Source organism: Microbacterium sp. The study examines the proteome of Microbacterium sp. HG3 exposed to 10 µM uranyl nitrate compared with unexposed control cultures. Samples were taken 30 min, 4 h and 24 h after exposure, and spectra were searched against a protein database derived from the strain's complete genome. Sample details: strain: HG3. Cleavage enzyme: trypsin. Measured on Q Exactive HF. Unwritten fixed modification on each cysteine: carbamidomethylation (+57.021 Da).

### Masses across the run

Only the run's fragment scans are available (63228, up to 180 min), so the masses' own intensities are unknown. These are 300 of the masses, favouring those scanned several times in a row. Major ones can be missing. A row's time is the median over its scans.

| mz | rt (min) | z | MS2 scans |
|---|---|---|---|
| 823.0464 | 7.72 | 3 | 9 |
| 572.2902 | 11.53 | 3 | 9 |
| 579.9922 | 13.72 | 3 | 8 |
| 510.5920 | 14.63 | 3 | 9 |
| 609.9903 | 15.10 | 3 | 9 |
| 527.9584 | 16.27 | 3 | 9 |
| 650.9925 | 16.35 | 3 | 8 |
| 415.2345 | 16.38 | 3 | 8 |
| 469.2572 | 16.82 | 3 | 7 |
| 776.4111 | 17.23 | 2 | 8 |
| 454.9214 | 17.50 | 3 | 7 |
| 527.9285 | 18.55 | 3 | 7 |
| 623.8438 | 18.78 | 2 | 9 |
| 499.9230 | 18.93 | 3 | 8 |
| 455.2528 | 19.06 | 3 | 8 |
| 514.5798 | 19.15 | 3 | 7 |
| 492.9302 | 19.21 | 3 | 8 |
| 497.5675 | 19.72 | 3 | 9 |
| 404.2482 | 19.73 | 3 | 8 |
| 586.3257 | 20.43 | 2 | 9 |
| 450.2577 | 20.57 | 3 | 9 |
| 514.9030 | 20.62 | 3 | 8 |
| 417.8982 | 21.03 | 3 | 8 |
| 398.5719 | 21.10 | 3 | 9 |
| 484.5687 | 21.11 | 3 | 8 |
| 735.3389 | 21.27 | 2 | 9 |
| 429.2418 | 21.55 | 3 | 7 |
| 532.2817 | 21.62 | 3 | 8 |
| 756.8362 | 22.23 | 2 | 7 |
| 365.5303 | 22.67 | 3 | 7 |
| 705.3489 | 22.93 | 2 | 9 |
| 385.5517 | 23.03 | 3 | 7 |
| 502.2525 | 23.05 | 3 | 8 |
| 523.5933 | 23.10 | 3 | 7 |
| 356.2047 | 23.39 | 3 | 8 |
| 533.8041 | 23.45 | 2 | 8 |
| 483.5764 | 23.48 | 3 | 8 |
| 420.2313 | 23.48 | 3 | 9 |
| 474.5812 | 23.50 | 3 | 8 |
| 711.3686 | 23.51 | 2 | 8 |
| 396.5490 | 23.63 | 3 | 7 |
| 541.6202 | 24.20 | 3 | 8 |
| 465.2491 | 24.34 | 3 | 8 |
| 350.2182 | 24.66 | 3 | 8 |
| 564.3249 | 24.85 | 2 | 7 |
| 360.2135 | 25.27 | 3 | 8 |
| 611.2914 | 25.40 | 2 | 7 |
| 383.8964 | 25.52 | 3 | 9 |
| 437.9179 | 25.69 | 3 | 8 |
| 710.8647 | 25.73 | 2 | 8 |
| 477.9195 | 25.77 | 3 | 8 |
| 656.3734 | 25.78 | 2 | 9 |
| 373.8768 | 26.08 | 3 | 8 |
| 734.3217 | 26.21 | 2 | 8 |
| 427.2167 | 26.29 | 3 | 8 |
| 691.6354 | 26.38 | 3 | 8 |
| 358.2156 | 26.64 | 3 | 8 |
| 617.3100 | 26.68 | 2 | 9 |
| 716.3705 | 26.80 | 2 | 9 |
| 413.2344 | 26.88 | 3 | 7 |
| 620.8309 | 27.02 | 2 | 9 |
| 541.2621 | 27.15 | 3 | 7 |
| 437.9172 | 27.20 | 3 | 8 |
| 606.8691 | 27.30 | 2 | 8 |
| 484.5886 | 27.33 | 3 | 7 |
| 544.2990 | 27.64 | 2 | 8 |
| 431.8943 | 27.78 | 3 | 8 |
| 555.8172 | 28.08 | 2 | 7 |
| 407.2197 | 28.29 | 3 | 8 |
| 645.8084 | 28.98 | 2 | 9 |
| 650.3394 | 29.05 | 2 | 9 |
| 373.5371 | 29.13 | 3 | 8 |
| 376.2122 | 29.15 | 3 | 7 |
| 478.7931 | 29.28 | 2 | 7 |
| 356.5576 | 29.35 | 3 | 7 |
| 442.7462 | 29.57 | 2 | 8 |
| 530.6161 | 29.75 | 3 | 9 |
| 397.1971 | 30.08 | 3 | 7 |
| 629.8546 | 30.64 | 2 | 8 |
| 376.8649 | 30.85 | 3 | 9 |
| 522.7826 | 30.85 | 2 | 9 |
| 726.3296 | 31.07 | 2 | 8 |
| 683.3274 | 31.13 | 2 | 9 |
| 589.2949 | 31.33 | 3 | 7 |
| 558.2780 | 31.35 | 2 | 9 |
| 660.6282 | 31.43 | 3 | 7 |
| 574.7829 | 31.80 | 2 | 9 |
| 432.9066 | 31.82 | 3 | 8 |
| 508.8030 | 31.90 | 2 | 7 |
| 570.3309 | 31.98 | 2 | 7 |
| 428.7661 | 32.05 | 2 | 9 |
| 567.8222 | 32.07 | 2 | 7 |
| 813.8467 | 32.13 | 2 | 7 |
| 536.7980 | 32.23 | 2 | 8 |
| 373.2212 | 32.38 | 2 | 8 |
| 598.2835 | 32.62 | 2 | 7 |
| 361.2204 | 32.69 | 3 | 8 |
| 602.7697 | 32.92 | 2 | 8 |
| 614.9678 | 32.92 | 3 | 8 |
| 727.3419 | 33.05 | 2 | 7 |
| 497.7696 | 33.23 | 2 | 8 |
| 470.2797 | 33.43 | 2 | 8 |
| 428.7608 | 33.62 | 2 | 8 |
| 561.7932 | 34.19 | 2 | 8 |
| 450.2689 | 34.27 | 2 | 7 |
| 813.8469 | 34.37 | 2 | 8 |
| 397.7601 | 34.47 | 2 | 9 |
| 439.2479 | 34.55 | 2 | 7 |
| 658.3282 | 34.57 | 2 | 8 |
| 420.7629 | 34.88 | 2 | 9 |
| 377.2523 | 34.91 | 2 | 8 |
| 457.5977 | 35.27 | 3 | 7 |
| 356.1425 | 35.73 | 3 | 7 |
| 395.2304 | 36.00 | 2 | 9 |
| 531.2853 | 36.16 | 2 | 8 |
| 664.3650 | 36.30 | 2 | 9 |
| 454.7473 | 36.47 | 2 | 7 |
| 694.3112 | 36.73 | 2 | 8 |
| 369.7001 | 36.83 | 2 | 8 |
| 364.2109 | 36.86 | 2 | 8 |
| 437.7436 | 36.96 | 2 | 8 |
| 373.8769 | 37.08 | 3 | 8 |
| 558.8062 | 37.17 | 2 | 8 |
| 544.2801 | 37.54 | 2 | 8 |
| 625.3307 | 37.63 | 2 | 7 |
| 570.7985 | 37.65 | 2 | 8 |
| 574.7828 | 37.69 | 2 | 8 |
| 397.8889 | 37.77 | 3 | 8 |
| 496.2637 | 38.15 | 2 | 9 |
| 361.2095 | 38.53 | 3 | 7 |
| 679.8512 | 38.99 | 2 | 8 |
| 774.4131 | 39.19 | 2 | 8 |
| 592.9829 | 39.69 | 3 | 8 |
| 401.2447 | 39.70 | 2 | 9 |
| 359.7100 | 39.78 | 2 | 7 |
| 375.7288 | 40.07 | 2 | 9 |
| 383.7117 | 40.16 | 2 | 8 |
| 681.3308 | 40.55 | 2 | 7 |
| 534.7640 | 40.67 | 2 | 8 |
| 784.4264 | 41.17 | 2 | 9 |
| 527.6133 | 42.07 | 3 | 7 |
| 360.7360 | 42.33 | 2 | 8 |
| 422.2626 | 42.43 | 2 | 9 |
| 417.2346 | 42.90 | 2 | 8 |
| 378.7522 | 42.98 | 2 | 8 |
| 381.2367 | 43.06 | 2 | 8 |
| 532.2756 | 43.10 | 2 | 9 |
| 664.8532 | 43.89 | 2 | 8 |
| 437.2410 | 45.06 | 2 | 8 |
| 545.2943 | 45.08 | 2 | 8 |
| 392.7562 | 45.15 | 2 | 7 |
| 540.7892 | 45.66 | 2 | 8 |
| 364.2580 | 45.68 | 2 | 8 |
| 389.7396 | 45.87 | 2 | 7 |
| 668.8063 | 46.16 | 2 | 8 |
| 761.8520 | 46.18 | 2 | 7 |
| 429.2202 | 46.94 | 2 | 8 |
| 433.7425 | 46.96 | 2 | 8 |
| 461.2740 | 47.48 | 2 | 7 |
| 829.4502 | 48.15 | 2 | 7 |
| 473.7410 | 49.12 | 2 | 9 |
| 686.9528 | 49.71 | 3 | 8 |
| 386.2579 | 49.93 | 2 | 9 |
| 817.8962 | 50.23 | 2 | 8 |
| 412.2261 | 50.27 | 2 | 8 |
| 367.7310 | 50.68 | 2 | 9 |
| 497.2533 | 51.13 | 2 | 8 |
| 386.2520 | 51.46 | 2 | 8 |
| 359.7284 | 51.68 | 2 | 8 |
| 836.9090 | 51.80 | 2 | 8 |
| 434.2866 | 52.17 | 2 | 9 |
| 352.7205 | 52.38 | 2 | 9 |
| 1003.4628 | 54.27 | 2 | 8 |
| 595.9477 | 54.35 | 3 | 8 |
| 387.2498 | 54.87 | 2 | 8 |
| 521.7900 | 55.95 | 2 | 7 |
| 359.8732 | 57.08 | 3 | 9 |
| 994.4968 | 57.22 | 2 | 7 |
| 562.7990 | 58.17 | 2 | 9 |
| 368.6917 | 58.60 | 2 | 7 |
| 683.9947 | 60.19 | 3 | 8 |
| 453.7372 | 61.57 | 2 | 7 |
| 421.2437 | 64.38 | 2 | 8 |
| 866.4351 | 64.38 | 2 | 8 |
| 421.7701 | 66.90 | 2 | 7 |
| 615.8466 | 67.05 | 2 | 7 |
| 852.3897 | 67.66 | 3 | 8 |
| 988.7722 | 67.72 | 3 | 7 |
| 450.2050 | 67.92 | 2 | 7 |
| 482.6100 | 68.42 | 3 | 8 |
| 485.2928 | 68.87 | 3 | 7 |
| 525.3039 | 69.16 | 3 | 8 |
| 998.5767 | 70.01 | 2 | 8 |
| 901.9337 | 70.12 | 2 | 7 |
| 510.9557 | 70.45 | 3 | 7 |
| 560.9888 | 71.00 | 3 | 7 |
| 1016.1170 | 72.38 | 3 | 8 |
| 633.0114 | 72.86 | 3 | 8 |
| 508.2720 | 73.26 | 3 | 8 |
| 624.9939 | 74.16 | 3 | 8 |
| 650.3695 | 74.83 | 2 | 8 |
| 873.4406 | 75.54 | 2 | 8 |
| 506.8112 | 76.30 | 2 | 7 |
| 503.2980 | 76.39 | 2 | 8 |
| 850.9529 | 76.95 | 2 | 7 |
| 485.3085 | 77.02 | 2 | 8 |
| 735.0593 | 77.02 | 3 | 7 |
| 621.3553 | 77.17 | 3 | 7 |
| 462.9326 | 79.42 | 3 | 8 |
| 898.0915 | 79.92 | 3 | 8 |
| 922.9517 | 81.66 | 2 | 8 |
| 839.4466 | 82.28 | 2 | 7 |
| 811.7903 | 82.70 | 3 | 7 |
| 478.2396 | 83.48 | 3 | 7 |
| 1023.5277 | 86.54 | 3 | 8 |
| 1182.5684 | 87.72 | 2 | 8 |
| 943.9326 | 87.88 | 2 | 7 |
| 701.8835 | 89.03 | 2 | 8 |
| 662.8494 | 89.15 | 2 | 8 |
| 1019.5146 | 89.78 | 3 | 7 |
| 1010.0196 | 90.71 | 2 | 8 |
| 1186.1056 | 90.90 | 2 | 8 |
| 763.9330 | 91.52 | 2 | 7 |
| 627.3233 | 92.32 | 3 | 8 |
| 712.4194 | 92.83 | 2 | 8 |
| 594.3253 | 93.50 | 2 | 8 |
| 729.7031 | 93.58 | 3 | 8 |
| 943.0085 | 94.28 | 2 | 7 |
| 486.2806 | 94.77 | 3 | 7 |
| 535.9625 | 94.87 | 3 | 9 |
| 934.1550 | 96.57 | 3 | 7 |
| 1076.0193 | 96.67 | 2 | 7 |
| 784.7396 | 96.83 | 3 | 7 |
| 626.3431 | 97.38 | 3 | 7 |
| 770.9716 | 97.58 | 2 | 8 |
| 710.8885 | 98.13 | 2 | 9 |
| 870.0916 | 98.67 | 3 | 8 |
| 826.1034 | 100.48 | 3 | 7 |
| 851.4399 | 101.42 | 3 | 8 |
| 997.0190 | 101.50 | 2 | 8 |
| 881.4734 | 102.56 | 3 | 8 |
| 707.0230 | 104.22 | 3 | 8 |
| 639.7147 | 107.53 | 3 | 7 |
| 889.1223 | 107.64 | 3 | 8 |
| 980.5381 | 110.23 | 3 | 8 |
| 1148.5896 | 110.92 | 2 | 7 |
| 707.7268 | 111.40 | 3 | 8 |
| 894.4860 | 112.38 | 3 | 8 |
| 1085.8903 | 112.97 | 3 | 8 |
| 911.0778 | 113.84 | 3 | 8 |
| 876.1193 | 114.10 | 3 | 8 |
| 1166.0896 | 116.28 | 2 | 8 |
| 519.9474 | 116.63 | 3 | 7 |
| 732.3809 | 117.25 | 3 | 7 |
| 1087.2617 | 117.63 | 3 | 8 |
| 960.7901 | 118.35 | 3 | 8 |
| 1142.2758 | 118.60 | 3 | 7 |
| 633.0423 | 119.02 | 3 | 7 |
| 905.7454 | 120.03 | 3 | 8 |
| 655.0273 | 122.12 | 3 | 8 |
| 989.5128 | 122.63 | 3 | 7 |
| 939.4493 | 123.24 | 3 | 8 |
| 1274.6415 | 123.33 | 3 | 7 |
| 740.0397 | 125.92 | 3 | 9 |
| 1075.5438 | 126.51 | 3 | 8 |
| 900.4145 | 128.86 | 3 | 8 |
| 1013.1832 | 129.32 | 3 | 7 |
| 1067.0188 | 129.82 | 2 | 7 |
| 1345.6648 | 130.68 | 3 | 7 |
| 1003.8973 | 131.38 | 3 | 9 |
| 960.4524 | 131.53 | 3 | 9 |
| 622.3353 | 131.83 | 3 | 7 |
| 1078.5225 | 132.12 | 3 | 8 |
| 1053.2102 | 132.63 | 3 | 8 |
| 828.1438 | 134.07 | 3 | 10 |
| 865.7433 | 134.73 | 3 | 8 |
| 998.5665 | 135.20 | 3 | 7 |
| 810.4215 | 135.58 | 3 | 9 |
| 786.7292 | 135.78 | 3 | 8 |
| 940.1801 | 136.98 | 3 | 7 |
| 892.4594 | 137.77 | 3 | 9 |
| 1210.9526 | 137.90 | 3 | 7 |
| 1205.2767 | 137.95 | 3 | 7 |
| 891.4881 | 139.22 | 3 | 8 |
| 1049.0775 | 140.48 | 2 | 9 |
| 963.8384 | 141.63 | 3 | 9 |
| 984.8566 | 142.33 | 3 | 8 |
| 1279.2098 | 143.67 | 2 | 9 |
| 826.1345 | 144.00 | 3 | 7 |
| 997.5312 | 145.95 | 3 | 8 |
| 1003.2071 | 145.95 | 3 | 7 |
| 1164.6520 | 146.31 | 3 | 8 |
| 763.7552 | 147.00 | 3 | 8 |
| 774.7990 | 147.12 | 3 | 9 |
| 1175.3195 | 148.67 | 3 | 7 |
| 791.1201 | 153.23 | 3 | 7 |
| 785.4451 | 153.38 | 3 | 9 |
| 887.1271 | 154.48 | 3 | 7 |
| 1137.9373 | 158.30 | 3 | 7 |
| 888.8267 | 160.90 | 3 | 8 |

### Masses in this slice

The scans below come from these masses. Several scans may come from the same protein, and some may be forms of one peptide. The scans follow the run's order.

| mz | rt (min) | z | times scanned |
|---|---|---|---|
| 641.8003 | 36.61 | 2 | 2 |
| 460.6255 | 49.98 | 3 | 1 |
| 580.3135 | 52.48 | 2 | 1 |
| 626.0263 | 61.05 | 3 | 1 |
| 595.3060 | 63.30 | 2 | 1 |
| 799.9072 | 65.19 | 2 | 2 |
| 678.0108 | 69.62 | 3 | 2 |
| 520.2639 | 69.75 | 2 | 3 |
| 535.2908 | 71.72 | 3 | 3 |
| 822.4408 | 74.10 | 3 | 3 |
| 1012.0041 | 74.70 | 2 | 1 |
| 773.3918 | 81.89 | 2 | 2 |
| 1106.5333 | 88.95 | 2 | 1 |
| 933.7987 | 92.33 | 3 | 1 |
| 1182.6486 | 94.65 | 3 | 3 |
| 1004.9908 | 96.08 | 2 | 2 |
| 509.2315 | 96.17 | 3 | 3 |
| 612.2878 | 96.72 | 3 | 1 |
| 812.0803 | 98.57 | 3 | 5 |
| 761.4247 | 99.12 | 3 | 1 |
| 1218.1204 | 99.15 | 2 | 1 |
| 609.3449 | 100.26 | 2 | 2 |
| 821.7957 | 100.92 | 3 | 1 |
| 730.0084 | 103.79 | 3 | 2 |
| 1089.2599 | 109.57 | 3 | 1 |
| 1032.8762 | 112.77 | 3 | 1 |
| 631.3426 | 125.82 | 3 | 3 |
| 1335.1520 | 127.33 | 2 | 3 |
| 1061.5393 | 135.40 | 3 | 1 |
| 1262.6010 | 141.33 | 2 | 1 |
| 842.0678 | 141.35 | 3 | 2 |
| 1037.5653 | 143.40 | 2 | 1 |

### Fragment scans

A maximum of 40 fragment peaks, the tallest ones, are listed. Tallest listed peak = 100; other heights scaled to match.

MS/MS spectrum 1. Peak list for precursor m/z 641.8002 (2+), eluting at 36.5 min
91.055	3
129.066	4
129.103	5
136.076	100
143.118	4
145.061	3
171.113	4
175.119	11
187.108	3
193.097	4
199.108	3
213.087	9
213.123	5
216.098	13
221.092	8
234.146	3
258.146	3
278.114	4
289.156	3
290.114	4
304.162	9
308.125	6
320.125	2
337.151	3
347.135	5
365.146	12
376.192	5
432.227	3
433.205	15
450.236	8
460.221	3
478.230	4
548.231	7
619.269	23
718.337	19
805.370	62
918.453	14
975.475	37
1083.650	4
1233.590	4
Top hit: SGYGLSVADEER (0.99)
Peak assignments:
175.119: y_1+
304.162: y_2+
433.205: y_3+
548.231: y_4+
619.269: y_5+
718.337: y_6+
805.370: y_7+
918.453: y_8+
975.475: y_9+
145.061: b_2+
308.125: b_3+
365.146: b_4+
478.230: b_5+
290.114: b_3-H2O+
347.135: b_4-H2O+
460.221: b_5-H2O+
337.151: a_4+
450.236: a_5+
143.118: internal GL-CO
171.113: internal GL
187.108: internal SV
193.097: internal GY-CO
221.092: internal GY
258.146: internal GLS
278.114: internal GYG
136.076: imm Y

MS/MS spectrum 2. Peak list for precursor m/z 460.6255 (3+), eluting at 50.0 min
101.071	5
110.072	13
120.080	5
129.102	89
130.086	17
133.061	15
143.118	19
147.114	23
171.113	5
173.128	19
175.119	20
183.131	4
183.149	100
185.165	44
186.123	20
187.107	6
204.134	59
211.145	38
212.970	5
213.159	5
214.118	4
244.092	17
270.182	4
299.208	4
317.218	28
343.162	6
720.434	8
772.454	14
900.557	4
Top hit: no peptide assigned

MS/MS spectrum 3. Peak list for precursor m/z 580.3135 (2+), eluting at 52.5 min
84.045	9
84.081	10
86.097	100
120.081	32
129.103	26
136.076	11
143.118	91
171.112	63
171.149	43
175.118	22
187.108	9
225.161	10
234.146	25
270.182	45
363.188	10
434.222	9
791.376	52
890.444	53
Top hit: GLVVDELAESK (0.99)
Peak assignments:
234.146: y_2+
363.188: y_3+
434.222: y_4+
791.376: y_7+
890.444: y_8+
171.112: b_2+
270.182: b_3+
129.103: y_1-H2O+
143.118: a_2+
84.045: imm E-H2O
84.081: imm K-NH3
86.097: imm L/I

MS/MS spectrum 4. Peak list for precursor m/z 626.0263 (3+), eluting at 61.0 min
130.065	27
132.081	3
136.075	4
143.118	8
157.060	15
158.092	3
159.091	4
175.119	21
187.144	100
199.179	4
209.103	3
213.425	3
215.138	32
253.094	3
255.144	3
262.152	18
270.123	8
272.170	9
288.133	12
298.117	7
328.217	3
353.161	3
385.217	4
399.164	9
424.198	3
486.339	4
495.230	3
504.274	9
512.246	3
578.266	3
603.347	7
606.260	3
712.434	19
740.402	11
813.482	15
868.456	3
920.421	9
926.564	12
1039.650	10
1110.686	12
Top hit: TLQAGSAHALITPELVVR (0.90)
Peak assignments:
175.119: y_1+
486.339: y_4+
712.434: y_6+
813.482: y_7+
926.564: y_8+
1039.650: y_9+
1110.686: y_10+
215.138: b_2+
158.092: y_1-NH3+
187.144: a_2+
209.103: internal AH

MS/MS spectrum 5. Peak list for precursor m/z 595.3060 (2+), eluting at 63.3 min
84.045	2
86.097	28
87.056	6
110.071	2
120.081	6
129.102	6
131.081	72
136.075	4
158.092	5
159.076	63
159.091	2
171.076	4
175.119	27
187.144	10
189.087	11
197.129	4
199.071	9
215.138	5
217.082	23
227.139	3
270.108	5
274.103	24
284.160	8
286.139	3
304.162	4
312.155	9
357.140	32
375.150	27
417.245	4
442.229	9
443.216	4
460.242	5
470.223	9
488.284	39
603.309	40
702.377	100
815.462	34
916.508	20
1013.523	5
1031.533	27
Top hit: SADTIVDALER (0.99)
Peak assignments:
175.119: y_1+
304.162: y_2+
417.245: y_3+
488.284: y_4+
603.309: y_5+
702.377: y_6+
815.462: y_7+
916.508: y_8+
1031.533: y_9+
159.076: b_2+
274.103: b_3+
375.150: b_4+
158.092: y_1-NH3+
1013.523: y_9-H2O+
357.140: b_4-H2O+
470.223: b_5-H2O+
131.081: a_2+
187.144: internal TI-CO
189.087: internal DT-CO
197.129: internal TI-H2O
199.071: internal DT-H2O
215.138: internal TI
217.082: internal DT
286.139: internal VDA
84.045: imm E-H2O
86.097: imm L/I

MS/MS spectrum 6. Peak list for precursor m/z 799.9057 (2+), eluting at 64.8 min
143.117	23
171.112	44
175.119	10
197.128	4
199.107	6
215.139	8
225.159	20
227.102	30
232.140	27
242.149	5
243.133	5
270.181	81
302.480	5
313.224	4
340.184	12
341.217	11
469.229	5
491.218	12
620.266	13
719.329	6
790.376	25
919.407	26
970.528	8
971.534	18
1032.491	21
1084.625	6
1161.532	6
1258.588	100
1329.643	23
Top hit: GLVAPEIEAVESGDGR (0.99)
Peak assignments:
175.119: y_1+
232.140: y_2+
491.218: y_5+
620.266: y_6+
719.329: y_7+
919.407: y_9+
1032.491: y_10+
1161.532: y_11+
1258.588: y_12+
171.112: b_2+
270.181: b_3+
341.217: b_4+
143.117: a_2+
313.224: a_4+
199.107: internal PE-CO
215.139: internal EI-CO
227.102: internal PE
243.133: internal EI
340.184: internal PEI
469.229: internal PEIE

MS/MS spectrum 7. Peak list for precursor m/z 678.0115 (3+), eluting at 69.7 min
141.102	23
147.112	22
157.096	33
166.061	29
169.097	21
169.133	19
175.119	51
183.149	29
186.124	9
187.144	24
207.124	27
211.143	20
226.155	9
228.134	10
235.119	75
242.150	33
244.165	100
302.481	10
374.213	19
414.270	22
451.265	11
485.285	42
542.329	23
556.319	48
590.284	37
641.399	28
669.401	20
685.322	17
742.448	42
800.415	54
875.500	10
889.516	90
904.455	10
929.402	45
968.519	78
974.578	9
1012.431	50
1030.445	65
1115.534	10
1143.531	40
Top hit: NVRDEADETLFTVQGLPK (0.90)
Peak assignments:
147.112: y_1+
244.165: y_2+
414.270: y_4+
542.329: y_5+
641.399: y_6+
742.448: y_7+
889.516: y_8+
685.322: b_6+
929.402: b_8+
1030.445: b_9+
1143.531: b_10+
226.155: y_2-H2O+
1012.431: b_9-H2O+
186.124: a_2+
1115.534: a_10+
183.149: internal LP-CO
211.143: internal LP
228.134: internal VQ

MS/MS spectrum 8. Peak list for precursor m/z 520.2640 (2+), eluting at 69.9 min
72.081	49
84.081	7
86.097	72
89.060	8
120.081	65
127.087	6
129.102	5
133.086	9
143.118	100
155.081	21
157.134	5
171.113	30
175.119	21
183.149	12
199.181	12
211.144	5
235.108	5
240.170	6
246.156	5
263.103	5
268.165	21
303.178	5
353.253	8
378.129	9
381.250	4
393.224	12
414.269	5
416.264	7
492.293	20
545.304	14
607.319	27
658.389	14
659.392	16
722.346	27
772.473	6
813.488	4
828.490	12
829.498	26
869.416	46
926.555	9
Top hit: AVFDDVFAR (0.99)
Peak assignments:
175.119: y_1+
246.156: y_2+
393.224: y_3+
492.293: y_4+
607.319: y_5+
722.346: y_6+
869.416: y_7+
171.113: b_2+
143.118: a_2+
235.108: internal FD-CO
263.103: internal FD
378.129: internal FDD
72.081: imm V
120.081: imm F
Looks chimeric with: LPGLIELGAR, charge 2, m/z 519.82; its peaks: b_2+ 211.144, b_3+ 268.165, y_3+ 303.178, b_4+ 381.250, y_4+ 416.264, y_5+ 545.304, y_6+ 658.389, y_8+ 828.490

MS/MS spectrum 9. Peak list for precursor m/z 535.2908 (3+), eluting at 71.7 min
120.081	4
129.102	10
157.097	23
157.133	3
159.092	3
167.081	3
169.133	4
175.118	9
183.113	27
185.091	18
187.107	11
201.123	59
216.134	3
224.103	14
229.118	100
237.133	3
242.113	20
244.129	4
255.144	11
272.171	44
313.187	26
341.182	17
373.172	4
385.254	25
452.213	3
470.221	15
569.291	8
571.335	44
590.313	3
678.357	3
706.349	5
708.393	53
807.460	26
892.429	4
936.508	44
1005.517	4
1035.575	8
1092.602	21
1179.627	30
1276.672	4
Top hit: IDVPSGVEVHWLPR (0.99)
Peak assignments:
175.118: y_1+
272.171: y_2+
385.254: y_3+
571.335: y_4+
708.393: y_5+
807.460: y_6+
936.508: y_7+
1035.575: y_8+
1092.602: y_9+
1179.627: y_10+
590.313: y_10++
1276.672: y_11+
229.118: b_2+
569.291: b_6+
255.144: y_2-NH3+
201.123: a_2+
129.102: internal GV-CO
157.097: internal GV
167.081: internal PS-H2O
185.091: internal PS
224.103: internal PSG-H2O
237.133: internal VH
242.113: internal PSG
244.129: internal SGV
341.182: internal VPSG
373.172: internal SGVE
470.221: internal PSGVE
159.092: imm W

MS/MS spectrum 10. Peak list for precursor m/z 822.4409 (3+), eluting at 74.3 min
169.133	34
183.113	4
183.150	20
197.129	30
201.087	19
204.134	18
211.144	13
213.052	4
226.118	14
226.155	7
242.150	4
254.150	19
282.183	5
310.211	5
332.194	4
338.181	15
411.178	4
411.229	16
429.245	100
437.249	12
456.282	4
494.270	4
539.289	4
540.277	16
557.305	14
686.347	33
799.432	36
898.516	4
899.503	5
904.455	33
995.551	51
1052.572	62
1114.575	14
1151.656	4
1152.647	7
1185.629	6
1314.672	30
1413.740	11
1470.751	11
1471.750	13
Top hit: SLHVGPPTDPLAEVGPVIEQPQGK (0.99)
Peak assignments:
204.134: y_2+
332.194: y_3+
429.245: y_4+
557.305: y_5+
686.347: y_6+
799.432: y_7+
995.551: y_9+
1052.572: y_10+
1151.656: y_11+
338.181: b_3+
437.249: b_4+
494.270: b_5+
904.455: b_9+
1185.629: b_12+
1314.672: b_13+
1413.740: b_14+
1470.751: b_15+
540.277: y_5-NH3+
183.113: b_2-H2O+
169.133: internal PV-CO
183.150: internal PL-CO
197.129: internal PV
201.087: internal AE
211.144: internal PL
226.118: internal QP
254.150: internal VGP
282.183: internal PLA
310.211: internal PVI
1471.750: b_15+ 13C

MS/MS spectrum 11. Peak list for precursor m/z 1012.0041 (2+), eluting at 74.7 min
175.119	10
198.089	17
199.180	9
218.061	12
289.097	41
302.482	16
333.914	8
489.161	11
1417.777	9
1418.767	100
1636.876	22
Top hit: GCAVSMPYKEDVIALVDR (0.60)
Peak assignments:
175.119: y_1+
1417.777: y_12+
218.061: b_2+
289.097: b_3+

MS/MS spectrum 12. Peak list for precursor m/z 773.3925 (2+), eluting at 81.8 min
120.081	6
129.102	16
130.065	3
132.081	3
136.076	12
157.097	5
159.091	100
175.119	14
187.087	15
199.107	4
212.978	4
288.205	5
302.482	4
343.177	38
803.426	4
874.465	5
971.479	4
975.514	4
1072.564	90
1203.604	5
Top hit: GVWMPTAGELSEIR (0.99)
Peak assignments:
175.119: y_1+
288.205: y_2+
803.426: y_7+
874.465: y_8+
975.514: y_9+
1072.564: y_10+
1203.604: y_11+
157.097: b_2+
343.177: b_3+
129.102: a_2+
199.107: internal PT
159.091: imm W

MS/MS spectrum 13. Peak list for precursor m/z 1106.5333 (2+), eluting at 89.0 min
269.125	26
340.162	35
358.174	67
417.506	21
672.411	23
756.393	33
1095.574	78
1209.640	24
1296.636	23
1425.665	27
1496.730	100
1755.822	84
Top hit: SAGAAVCVAESNPELYLDFAK (0.90)
Peak assignments:
756.393: y_6+
1095.574: y_9+
1296.636: y_11+
1496.730: y_13+
1755.822: y_15+
358.174: b_5+
269.125: b_4-H2O+
340.162: b_5-H2O+

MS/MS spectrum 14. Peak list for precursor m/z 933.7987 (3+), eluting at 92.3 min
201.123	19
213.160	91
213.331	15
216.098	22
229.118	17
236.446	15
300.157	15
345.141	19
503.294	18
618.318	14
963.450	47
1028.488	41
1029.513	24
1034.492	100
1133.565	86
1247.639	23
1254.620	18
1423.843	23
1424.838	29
Top hit: IVEAAKADDDPELDALVADMVDKAER (0.90)
Peak assignments:
503.294: y_4+
618.318: y_5+
963.450: y_8+
1034.492: y_9+
1133.565: y_10+
213.160: b_2+
1028.488: b_10+
201.123: internal VE-CO
229.118: internal VE
300.157: internal VEA

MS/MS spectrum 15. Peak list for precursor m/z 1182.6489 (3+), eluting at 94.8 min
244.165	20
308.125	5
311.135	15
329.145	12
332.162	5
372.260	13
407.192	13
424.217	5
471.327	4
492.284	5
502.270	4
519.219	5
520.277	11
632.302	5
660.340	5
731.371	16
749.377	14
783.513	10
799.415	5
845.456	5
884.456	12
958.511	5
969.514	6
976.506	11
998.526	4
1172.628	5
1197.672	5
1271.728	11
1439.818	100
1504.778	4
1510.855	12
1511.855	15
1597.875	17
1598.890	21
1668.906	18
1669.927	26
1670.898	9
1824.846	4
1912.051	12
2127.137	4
Top hit: VLSGYGTALNPVTFTIGSVASAPAGSSGTVAAAVVKPK (0.90)
Peak assignments:
244.165: y_2+
372.260: y_3+
471.327: y_4+
783.513: y_8+
1271.728: y_14+
1439.818: y_16+
1510.855: y_17+
1597.875: y_18+
1668.906: y_19+
1912.051: y_22+
520.277: b_5+
749.377: b_8+
976.506: b_10+
1172.628: b_12+
1197.672: y_13-NH3+
502.270: b_5-H2O+
660.340: b_7-H2O+
731.371: b_8-H2O+
1504.778: b_15-NH3+
492.284: a_5+
308.125: internal SGY
1511.855: y_17+ 13C
1598.890: y_18+ 13C

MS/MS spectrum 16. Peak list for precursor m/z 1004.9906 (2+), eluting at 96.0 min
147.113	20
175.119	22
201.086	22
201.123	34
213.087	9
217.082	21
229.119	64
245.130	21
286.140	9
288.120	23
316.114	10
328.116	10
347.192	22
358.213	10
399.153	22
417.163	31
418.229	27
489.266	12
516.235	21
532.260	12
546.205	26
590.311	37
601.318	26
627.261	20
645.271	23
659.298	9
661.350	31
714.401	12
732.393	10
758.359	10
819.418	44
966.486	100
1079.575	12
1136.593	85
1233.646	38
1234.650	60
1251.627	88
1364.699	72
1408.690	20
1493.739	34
Top hit: VETDAELDGIFSAATAAAEK (0.99)
Peak assignments:
147.113: y_1+
347.192: y_3+
418.229: y_4+
489.266: y_5+
590.311: y_6+
661.350: y_7+
732.393: y_8+
819.418: y_9+
966.486: y_10+
1079.575: y_11+
1136.593: y_12+
1251.627: y_13+
1364.699: y_14+
1493.739: y_15+
229.119: b_2+
516.235: b_5+
645.271: b_6+
758.359: b_7+
627.261: b_6-H2O+
201.123: a_2+
201.086: internal AE
217.082: internal TD
286.140: internal LDG
288.120: internal TDA
316.114: internal DAE
417.163: internal ETDA

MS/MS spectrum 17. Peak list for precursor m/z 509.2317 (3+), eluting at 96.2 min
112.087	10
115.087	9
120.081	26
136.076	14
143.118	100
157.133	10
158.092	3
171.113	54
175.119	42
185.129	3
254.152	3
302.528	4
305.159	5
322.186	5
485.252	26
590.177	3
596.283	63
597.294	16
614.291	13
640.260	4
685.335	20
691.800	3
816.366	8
Top hit: unidentified

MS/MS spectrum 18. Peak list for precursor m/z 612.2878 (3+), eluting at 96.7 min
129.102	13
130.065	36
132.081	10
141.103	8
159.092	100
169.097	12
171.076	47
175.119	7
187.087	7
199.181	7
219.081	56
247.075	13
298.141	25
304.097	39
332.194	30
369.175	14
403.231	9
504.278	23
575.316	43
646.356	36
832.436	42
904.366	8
Top hit: DMGMTPAEAVWAATAGGAK (0.99)
Peak assignments:
332.194: y_4+
403.231: y_5+
504.278: y_6+
575.316: y_7+
646.356: y_8+
832.436: y_9+
247.075: b_2+
304.097: b_3+
129.102: y_1-H2O+
219.081: a_2+
141.103: internal PA-CO
169.097: internal PA
298.141: internal PAE
369.175: internal PAEA
159.092: imm W

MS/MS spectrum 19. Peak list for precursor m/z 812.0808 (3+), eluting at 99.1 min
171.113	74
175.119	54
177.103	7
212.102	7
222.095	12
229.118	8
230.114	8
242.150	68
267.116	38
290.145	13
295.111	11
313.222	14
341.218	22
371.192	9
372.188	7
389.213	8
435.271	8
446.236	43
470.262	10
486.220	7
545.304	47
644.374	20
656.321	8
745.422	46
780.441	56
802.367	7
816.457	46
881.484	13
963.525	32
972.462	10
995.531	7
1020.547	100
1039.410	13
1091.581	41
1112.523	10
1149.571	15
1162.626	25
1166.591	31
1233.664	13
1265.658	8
Top hit: AVAVEDATSGAASAAAAGFATVVGVDR (0.99)
Peak assignments:
175.119: y_1+
290.145: y_2+
389.213: y_3+
446.236: y_4+
545.304: y_5+
644.374: y_6+
745.422: y_7+
816.457: y_8+
963.525: y_9+
1020.547: y_10+
1091.581: y_11+
1162.626: y_12+
1233.664: y_13+
171.113: b_2+
242.150: b_3+
341.218: b_4+
470.262: b_5+
656.321: b_7+
972.462: b_11+
372.188: y_3-NH3+
1112.523: b_13-H2O+
313.222: a_4+
212.102: internal AAS-H2O
229.118: internal VE
230.114: internal AAS
371.192: internal VGVD

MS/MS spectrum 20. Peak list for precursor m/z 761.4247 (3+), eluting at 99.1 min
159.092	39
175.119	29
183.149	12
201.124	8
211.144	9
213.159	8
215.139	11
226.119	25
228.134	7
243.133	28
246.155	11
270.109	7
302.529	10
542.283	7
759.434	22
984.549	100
Top hit: IEEAVVVASSLTVPQVTALAER (0.60)
Peak assignments:
175.119: y_1+
759.434: y_7+
984.549: y_9+
243.133: b_2+
542.283: b_5+
215.139: a_2+
201.124: internal SL
226.119: internal PQ
228.134: internal QV

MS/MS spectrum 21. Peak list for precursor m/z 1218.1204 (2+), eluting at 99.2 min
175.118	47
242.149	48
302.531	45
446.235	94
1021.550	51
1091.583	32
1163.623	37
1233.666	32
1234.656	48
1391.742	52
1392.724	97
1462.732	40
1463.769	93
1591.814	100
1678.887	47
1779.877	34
Top hit: AVAVEDATSGAASAAAAGFATVVGVDR at M+1 (0.60)
Peak assignments:
175.118: y_1+
446.235: y_4+
1091.583: y_11+
1233.666: y_13+
242.149: b_3+

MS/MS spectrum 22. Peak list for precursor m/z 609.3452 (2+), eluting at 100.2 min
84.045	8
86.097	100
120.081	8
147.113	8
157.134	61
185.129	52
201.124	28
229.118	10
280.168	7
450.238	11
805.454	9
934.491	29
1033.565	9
Top hit: ALVEELLAMTK (0.99)
Peak assignments:
147.113: y_1+
450.238: y_4+
805.454: y_7+
934.491: y_8+
1033.565: y_9+
185.129: b_2+
157.134: a_2+
201.124: internal VE-CO
229.118: internal VE
84.045: imm E-H2O
86.097: imm L/I

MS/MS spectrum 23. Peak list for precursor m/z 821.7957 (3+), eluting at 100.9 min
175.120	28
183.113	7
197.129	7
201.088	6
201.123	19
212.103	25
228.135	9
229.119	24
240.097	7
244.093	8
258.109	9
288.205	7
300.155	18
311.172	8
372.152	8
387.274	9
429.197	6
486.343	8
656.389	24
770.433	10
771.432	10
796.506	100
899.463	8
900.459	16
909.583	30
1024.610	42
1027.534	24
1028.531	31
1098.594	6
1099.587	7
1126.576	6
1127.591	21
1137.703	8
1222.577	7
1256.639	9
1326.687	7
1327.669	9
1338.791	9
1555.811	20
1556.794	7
Top hit: RVTWLNEQVEALDLPNVVVLR (0.99)
Peak assignments:
175.120: y_1+
288.205: y_2+
387.274: y_3+
486.343: y_4+
796.506: y_7+
909.583: y_8+
1024.610: y_9+
1137.703: y_10+
656.389: b_5+
770.433: b_6+
899.463: b_7+
1027.534: b_8+
1326.687: b_11+
183.113: internal VT-H2O
201.088: internal EA
201.123: internal VT
212.103: internal PN
228.135: internal LN
229.119: internal VE
240.097: internal EQ-H2O
244.093: internal NE
258.109: internal EQ
300.155: internal VEA
311.172: internal PNV
372.152: internal NEQ
429.197: internal EALD

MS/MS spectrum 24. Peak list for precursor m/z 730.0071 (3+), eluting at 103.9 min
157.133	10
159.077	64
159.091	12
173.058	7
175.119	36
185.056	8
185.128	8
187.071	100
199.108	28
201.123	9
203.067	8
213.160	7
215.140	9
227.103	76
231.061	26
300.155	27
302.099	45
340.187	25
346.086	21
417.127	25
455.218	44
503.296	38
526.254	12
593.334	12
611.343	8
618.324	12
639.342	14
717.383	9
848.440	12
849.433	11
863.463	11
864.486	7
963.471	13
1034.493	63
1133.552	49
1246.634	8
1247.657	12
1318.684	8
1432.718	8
Relative to scan 14, the neutral mass is about 611.37 Da lighter. Shared peaks include that scan's y_4+, y_5+, y_8+, y_9+ and y_10+.
Top hit: ADDDPELDALVADMVDKAER (0.99)
Peak assignments:
175.119: y_1+
503.296: y_4+
618.324: y_5+
717.383: y_6+
848.440: y_7+
963.471: y_8+
1034.493: y_9+
1133.552: y_10+
1246.634: y_11+
1432.718: y_13+
187.071: b_2+
302.099: b_3+
417.127: b_4+
159.077: a_2+
157.133: internal AL-CO
185.128: internal AL
199.108: internal PE-CO
203.067: internal DD-CO
213.160: internal LV
227.103: internal PE
231.061: internal DD
300.155: internal LDA
340.187: internal PEL
346.086: internal DDD
455.218: internal DPEL
526.254: internal PELDA

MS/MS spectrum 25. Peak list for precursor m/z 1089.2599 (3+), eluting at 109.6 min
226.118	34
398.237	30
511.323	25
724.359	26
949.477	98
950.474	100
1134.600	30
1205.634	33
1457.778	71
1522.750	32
Top hit: LVGQLVGAFWDVHTAVLPQLGIPQPDDIHK at M+2 (0.60)
Peak assignments:
724.359: y_6+
949.477: y_8+
1457.778: y_13+
398.237: b_4+
511.323: b_5+
226.118: internal PQ
950.474: y_8+ 13C

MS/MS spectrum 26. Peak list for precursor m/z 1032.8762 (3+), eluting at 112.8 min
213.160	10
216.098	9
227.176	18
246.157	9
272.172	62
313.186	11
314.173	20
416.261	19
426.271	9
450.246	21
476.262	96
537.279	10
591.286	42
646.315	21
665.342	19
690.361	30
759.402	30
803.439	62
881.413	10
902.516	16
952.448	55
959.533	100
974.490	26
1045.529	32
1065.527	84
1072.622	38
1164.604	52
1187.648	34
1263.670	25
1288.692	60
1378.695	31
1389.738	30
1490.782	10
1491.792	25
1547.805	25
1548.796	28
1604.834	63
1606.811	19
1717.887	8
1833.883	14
Top hit: not identified
Several fragments fit a peptide of similar m/z: GAAHLSGATDALVVDIGGTTTDIGVLVDGFPR, charge 3, m/z 1032.54; its peaks: y_2+ 272.172, b_5+ 450.246, y_4+ 476.262, b_6+ 537.279, y_5+ 591.286, y_6+ 690.361, y_7+ 803.439, b_10+ 881.413, y_8+ 902.516, b_11+ 952.448, y_9+ 959.533, b_12+ 1065.527, b_13+ 1164.604, y_11+ 1187.648, b_14+ 1263.670, y_12+ 1288.692, b_15+ 1378.695, y_13+ 1389.738, y_14+ 1490.782, y_15+ 1547.805, b_17+ 1548.796, y_16+ 1604.834

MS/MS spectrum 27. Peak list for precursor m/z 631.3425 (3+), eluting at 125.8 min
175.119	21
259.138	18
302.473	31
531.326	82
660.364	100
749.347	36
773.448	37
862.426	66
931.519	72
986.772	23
Top hit: [Gln->pyro-Glu]-QKPDAPEIVSAIEAALTR (0.90)
Peak assignments:
175.119: y_1+
531.326: y_5+
660.364: y_6+
773.448: y_7+
931.519: y_9+
749.347: b_7+
862.426: b_8+
259.138: y_2-NH3+

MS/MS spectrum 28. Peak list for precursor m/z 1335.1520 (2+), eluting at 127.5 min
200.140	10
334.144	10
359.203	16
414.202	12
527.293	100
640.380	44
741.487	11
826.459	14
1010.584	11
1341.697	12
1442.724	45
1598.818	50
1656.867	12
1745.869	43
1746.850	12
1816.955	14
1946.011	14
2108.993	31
Top hit: NIDAFYEAFGVTESDALWLPAPSR (0.99)
Peak assignments:
359.203: y_3+
527.293: y_5+
640.380: y_6+
826.459: y_7+
1010.584: y_9+
1341.697: y_12+
1442.724: y_13+
1598.818: y_15+
1745.869: y_16+
1816.955: y_17+
2108.993: y_19+
414.202: b_4+
200.140: a_2+

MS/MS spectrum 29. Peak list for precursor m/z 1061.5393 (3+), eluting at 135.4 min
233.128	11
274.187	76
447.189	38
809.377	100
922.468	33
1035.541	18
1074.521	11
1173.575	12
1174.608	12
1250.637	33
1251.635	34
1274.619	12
Top hit: FLADSGLGAGNAVTPYGELVGSALLGFESDVR (0.90)
Peak assignments:
274.187: y_2+
809.377: y_7+
922.468: y_8+
1035.541: y_9+
1250.637: y_12+
1074.521: b_12+
1173.575: b_13+
1274.619: b_14+
447.189: internal PYGE
1251.635: y_12+ 13C

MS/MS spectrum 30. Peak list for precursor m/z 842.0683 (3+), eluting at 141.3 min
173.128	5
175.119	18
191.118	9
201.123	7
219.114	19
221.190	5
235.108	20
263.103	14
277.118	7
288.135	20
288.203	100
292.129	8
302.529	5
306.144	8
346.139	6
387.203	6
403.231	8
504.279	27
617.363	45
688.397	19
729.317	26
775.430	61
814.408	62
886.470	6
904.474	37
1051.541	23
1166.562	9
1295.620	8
Top hit: FASVYQAFDSLEDFESAITDLR (0.99)
Peak assignments:
175.119: y_1+
288.203: y_2+
403.231: y_3+
504.279: y_4+
617.363: y_5+
688.397: y_6+
775.430: y_7+
904.474: y_8+
1051.541: y_9+
1166.562: y_10+
1295.620: y_11+
219.114: b_2+
306.144: b_3+
886.470: y_8-H2O+
288.135: b_3-H2O+
387.203: b_4-H2O+
191.118: a_2+
173.128: internal SL-CO
201.123: internal SL
235.108: internal FD-CO
263.103: internal FD
277.118: internal FE
292.129: internal YQ

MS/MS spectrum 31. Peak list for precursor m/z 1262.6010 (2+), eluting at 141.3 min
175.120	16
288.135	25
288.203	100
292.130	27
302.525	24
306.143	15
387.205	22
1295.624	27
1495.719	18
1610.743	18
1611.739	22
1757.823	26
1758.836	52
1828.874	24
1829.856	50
Same neutral mass as scan 30, in a different charge state and at about the same time. Shared peaks include scan 30's b_3+, y_1+, y_2+ and y_11+.
Top hit: FASVYQAFDSLEDFESAITDLR (0.90)
Peak assignments:
175.120: y_1+
288.203: y_2+
1295.624: y_11+
1495.719: y_13+
1610.743: y_14+
1757.823: y_15+
1828.874: y_16+
306.143: b_3+
288.135: b_3-H2O+
387.205: b_4-H2O+
292.130: internal YQ
1611.739: y_14+ 13C
1758.836: y_15+ 13C

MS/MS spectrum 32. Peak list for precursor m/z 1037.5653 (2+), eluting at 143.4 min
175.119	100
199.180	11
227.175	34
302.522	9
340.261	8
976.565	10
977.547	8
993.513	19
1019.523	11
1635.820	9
Top hit: IIIVVREDAEFVEDALSR (0.55)
Peak assignments:
175.119: y_1+
1635.820: y_14+
227.175: b_2+
340.261: b_3+
199.180: a_2+

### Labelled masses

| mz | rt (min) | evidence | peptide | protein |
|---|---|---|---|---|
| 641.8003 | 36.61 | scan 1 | SGYGLSVADEER | hutI |
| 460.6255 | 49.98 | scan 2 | unassigned | - |
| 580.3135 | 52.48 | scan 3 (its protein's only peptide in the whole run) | GLVVDELAESK | mnhG (rests on one peptide) |
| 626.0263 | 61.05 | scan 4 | TLQAGSAHALITPELVVR | - |
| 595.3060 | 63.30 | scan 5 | SADTIVDALER | - |
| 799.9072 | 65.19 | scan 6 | GLVAPEIEAVESGDGR | - |
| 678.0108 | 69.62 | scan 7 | NVRDEADETLFTVQGLPK | Cysteine protease (A0A4Y4B7M9) |
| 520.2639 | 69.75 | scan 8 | AVFDDVFAR | HAD-IA family hydrolase (A0ACD4B438) |
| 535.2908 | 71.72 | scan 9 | IDVPSGVEVHWLPR | - |
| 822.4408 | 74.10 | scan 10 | SLHVGPPTDPLAEVGPVIEQPQGK | - |
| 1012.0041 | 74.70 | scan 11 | GCAVSMPYKEDVIALVDR (uncertain) | - |
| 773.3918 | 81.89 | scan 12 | GVWMPTAGELSEIR | Cysteine protease (A0A4Y4B7M9) |
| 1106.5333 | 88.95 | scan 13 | SAGAAVCVAESNPELYLDFAK | - |
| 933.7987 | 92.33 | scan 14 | IVEAAKADDDPELDALVADMVDKAER | Transcriptional regulator (A0A4Y4B0Z3) |
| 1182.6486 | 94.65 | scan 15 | VLSGYGTALNPVTFTIGSVASAPAGSSGTVAAAVVKPK | - |
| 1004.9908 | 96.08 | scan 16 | VETDAELDGIFSAATAAAEK | - |
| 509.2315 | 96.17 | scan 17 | unassigned | - |
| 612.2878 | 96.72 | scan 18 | DMGMTPAEAVWAATAGGAK | hutI |
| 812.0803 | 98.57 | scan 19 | AVAVEDATSGAASAAAAGFATVVGVDR | HAD-IA family hydrolase (A0ACD4B438) |
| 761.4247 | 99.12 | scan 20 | IEEAVVVASSLTVPQVTALAER (uncertain) | Cysteine protease (A0A4Y4B7M9), if the peptide is right |
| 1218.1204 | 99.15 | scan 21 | AVAVEDATSGAASAAAAGFATVVGVDR at M+1 (uncertain) | HAD-IA family hydrolase (A0ACD4B438), if the peptide is right |
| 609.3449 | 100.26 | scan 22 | ALVEELLAMTK | - |
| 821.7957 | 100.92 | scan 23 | RVTWLNEQVEALDLPNVVVLR | - |
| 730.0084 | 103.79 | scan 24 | ADDDPELDALVADMVDKAER | Transcriptional regulator (A0A4Y4B0Z3) |
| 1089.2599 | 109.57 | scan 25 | LVGQLVGAFWDVHTAVLPQLGIPQPDDIHK at M+2 (uncertain) | Transcriptional regulator (A0A4Y4B0Z3), if the peptide is right |
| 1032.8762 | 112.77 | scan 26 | unassigned | - |
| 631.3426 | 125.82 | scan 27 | [Gln->pyro-Glu]-QKPDAPEIVSAIEAALTR | Glutathione peroxidase (A0ACD4BAW9) |
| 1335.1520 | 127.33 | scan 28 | NIDAFYEAFGVTESDALWLPAPSR | - |
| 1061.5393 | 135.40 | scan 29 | FLADSGLGAGNAVTPYGELVGSALLGFESDVR | - |
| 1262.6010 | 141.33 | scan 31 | FASVYQAFDSLEDFESAITDLR | - |
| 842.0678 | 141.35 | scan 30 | FASVYQAFDSLEDFESAITDLR | - |
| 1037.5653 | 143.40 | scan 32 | IIIVVREDAEFVEDALSR (uncertain) | - |

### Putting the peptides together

- Scans 1 and 18: 2 peptides of Imidazolonepropionase (hutI, A0ACD4B7A1, Microbacterium maritypicum). These scans cover residues 133-144 and 320-338 of its 387 residues.
- Scans 7 and 12: 2 peptides of Cysteine protease (MLI01_16170, A0A4Y4B7M9, Microbacterium maritypicum). These scans cover residues 279-296 and 353-366 of its 798 residues. Scan 20 may belong here too.
- Scans 8 and 19: 2 peptides of HAD-IA family hydrolase (NMQ05_13990, A0ACD4B438, Microbacterium maritypicum). These scans cover residues 35-43 and 192-218 of its 252 residues. Scan 21 may belong here too.
- Scans 14 and 24: 2 peptides of Transcriptional regulator (MLI01_02730, A0A4Y4B0Z3, Microbacterium maritypicum). These scans cover residues 110-135 of its 231 residues. Scan 25 may belong here too.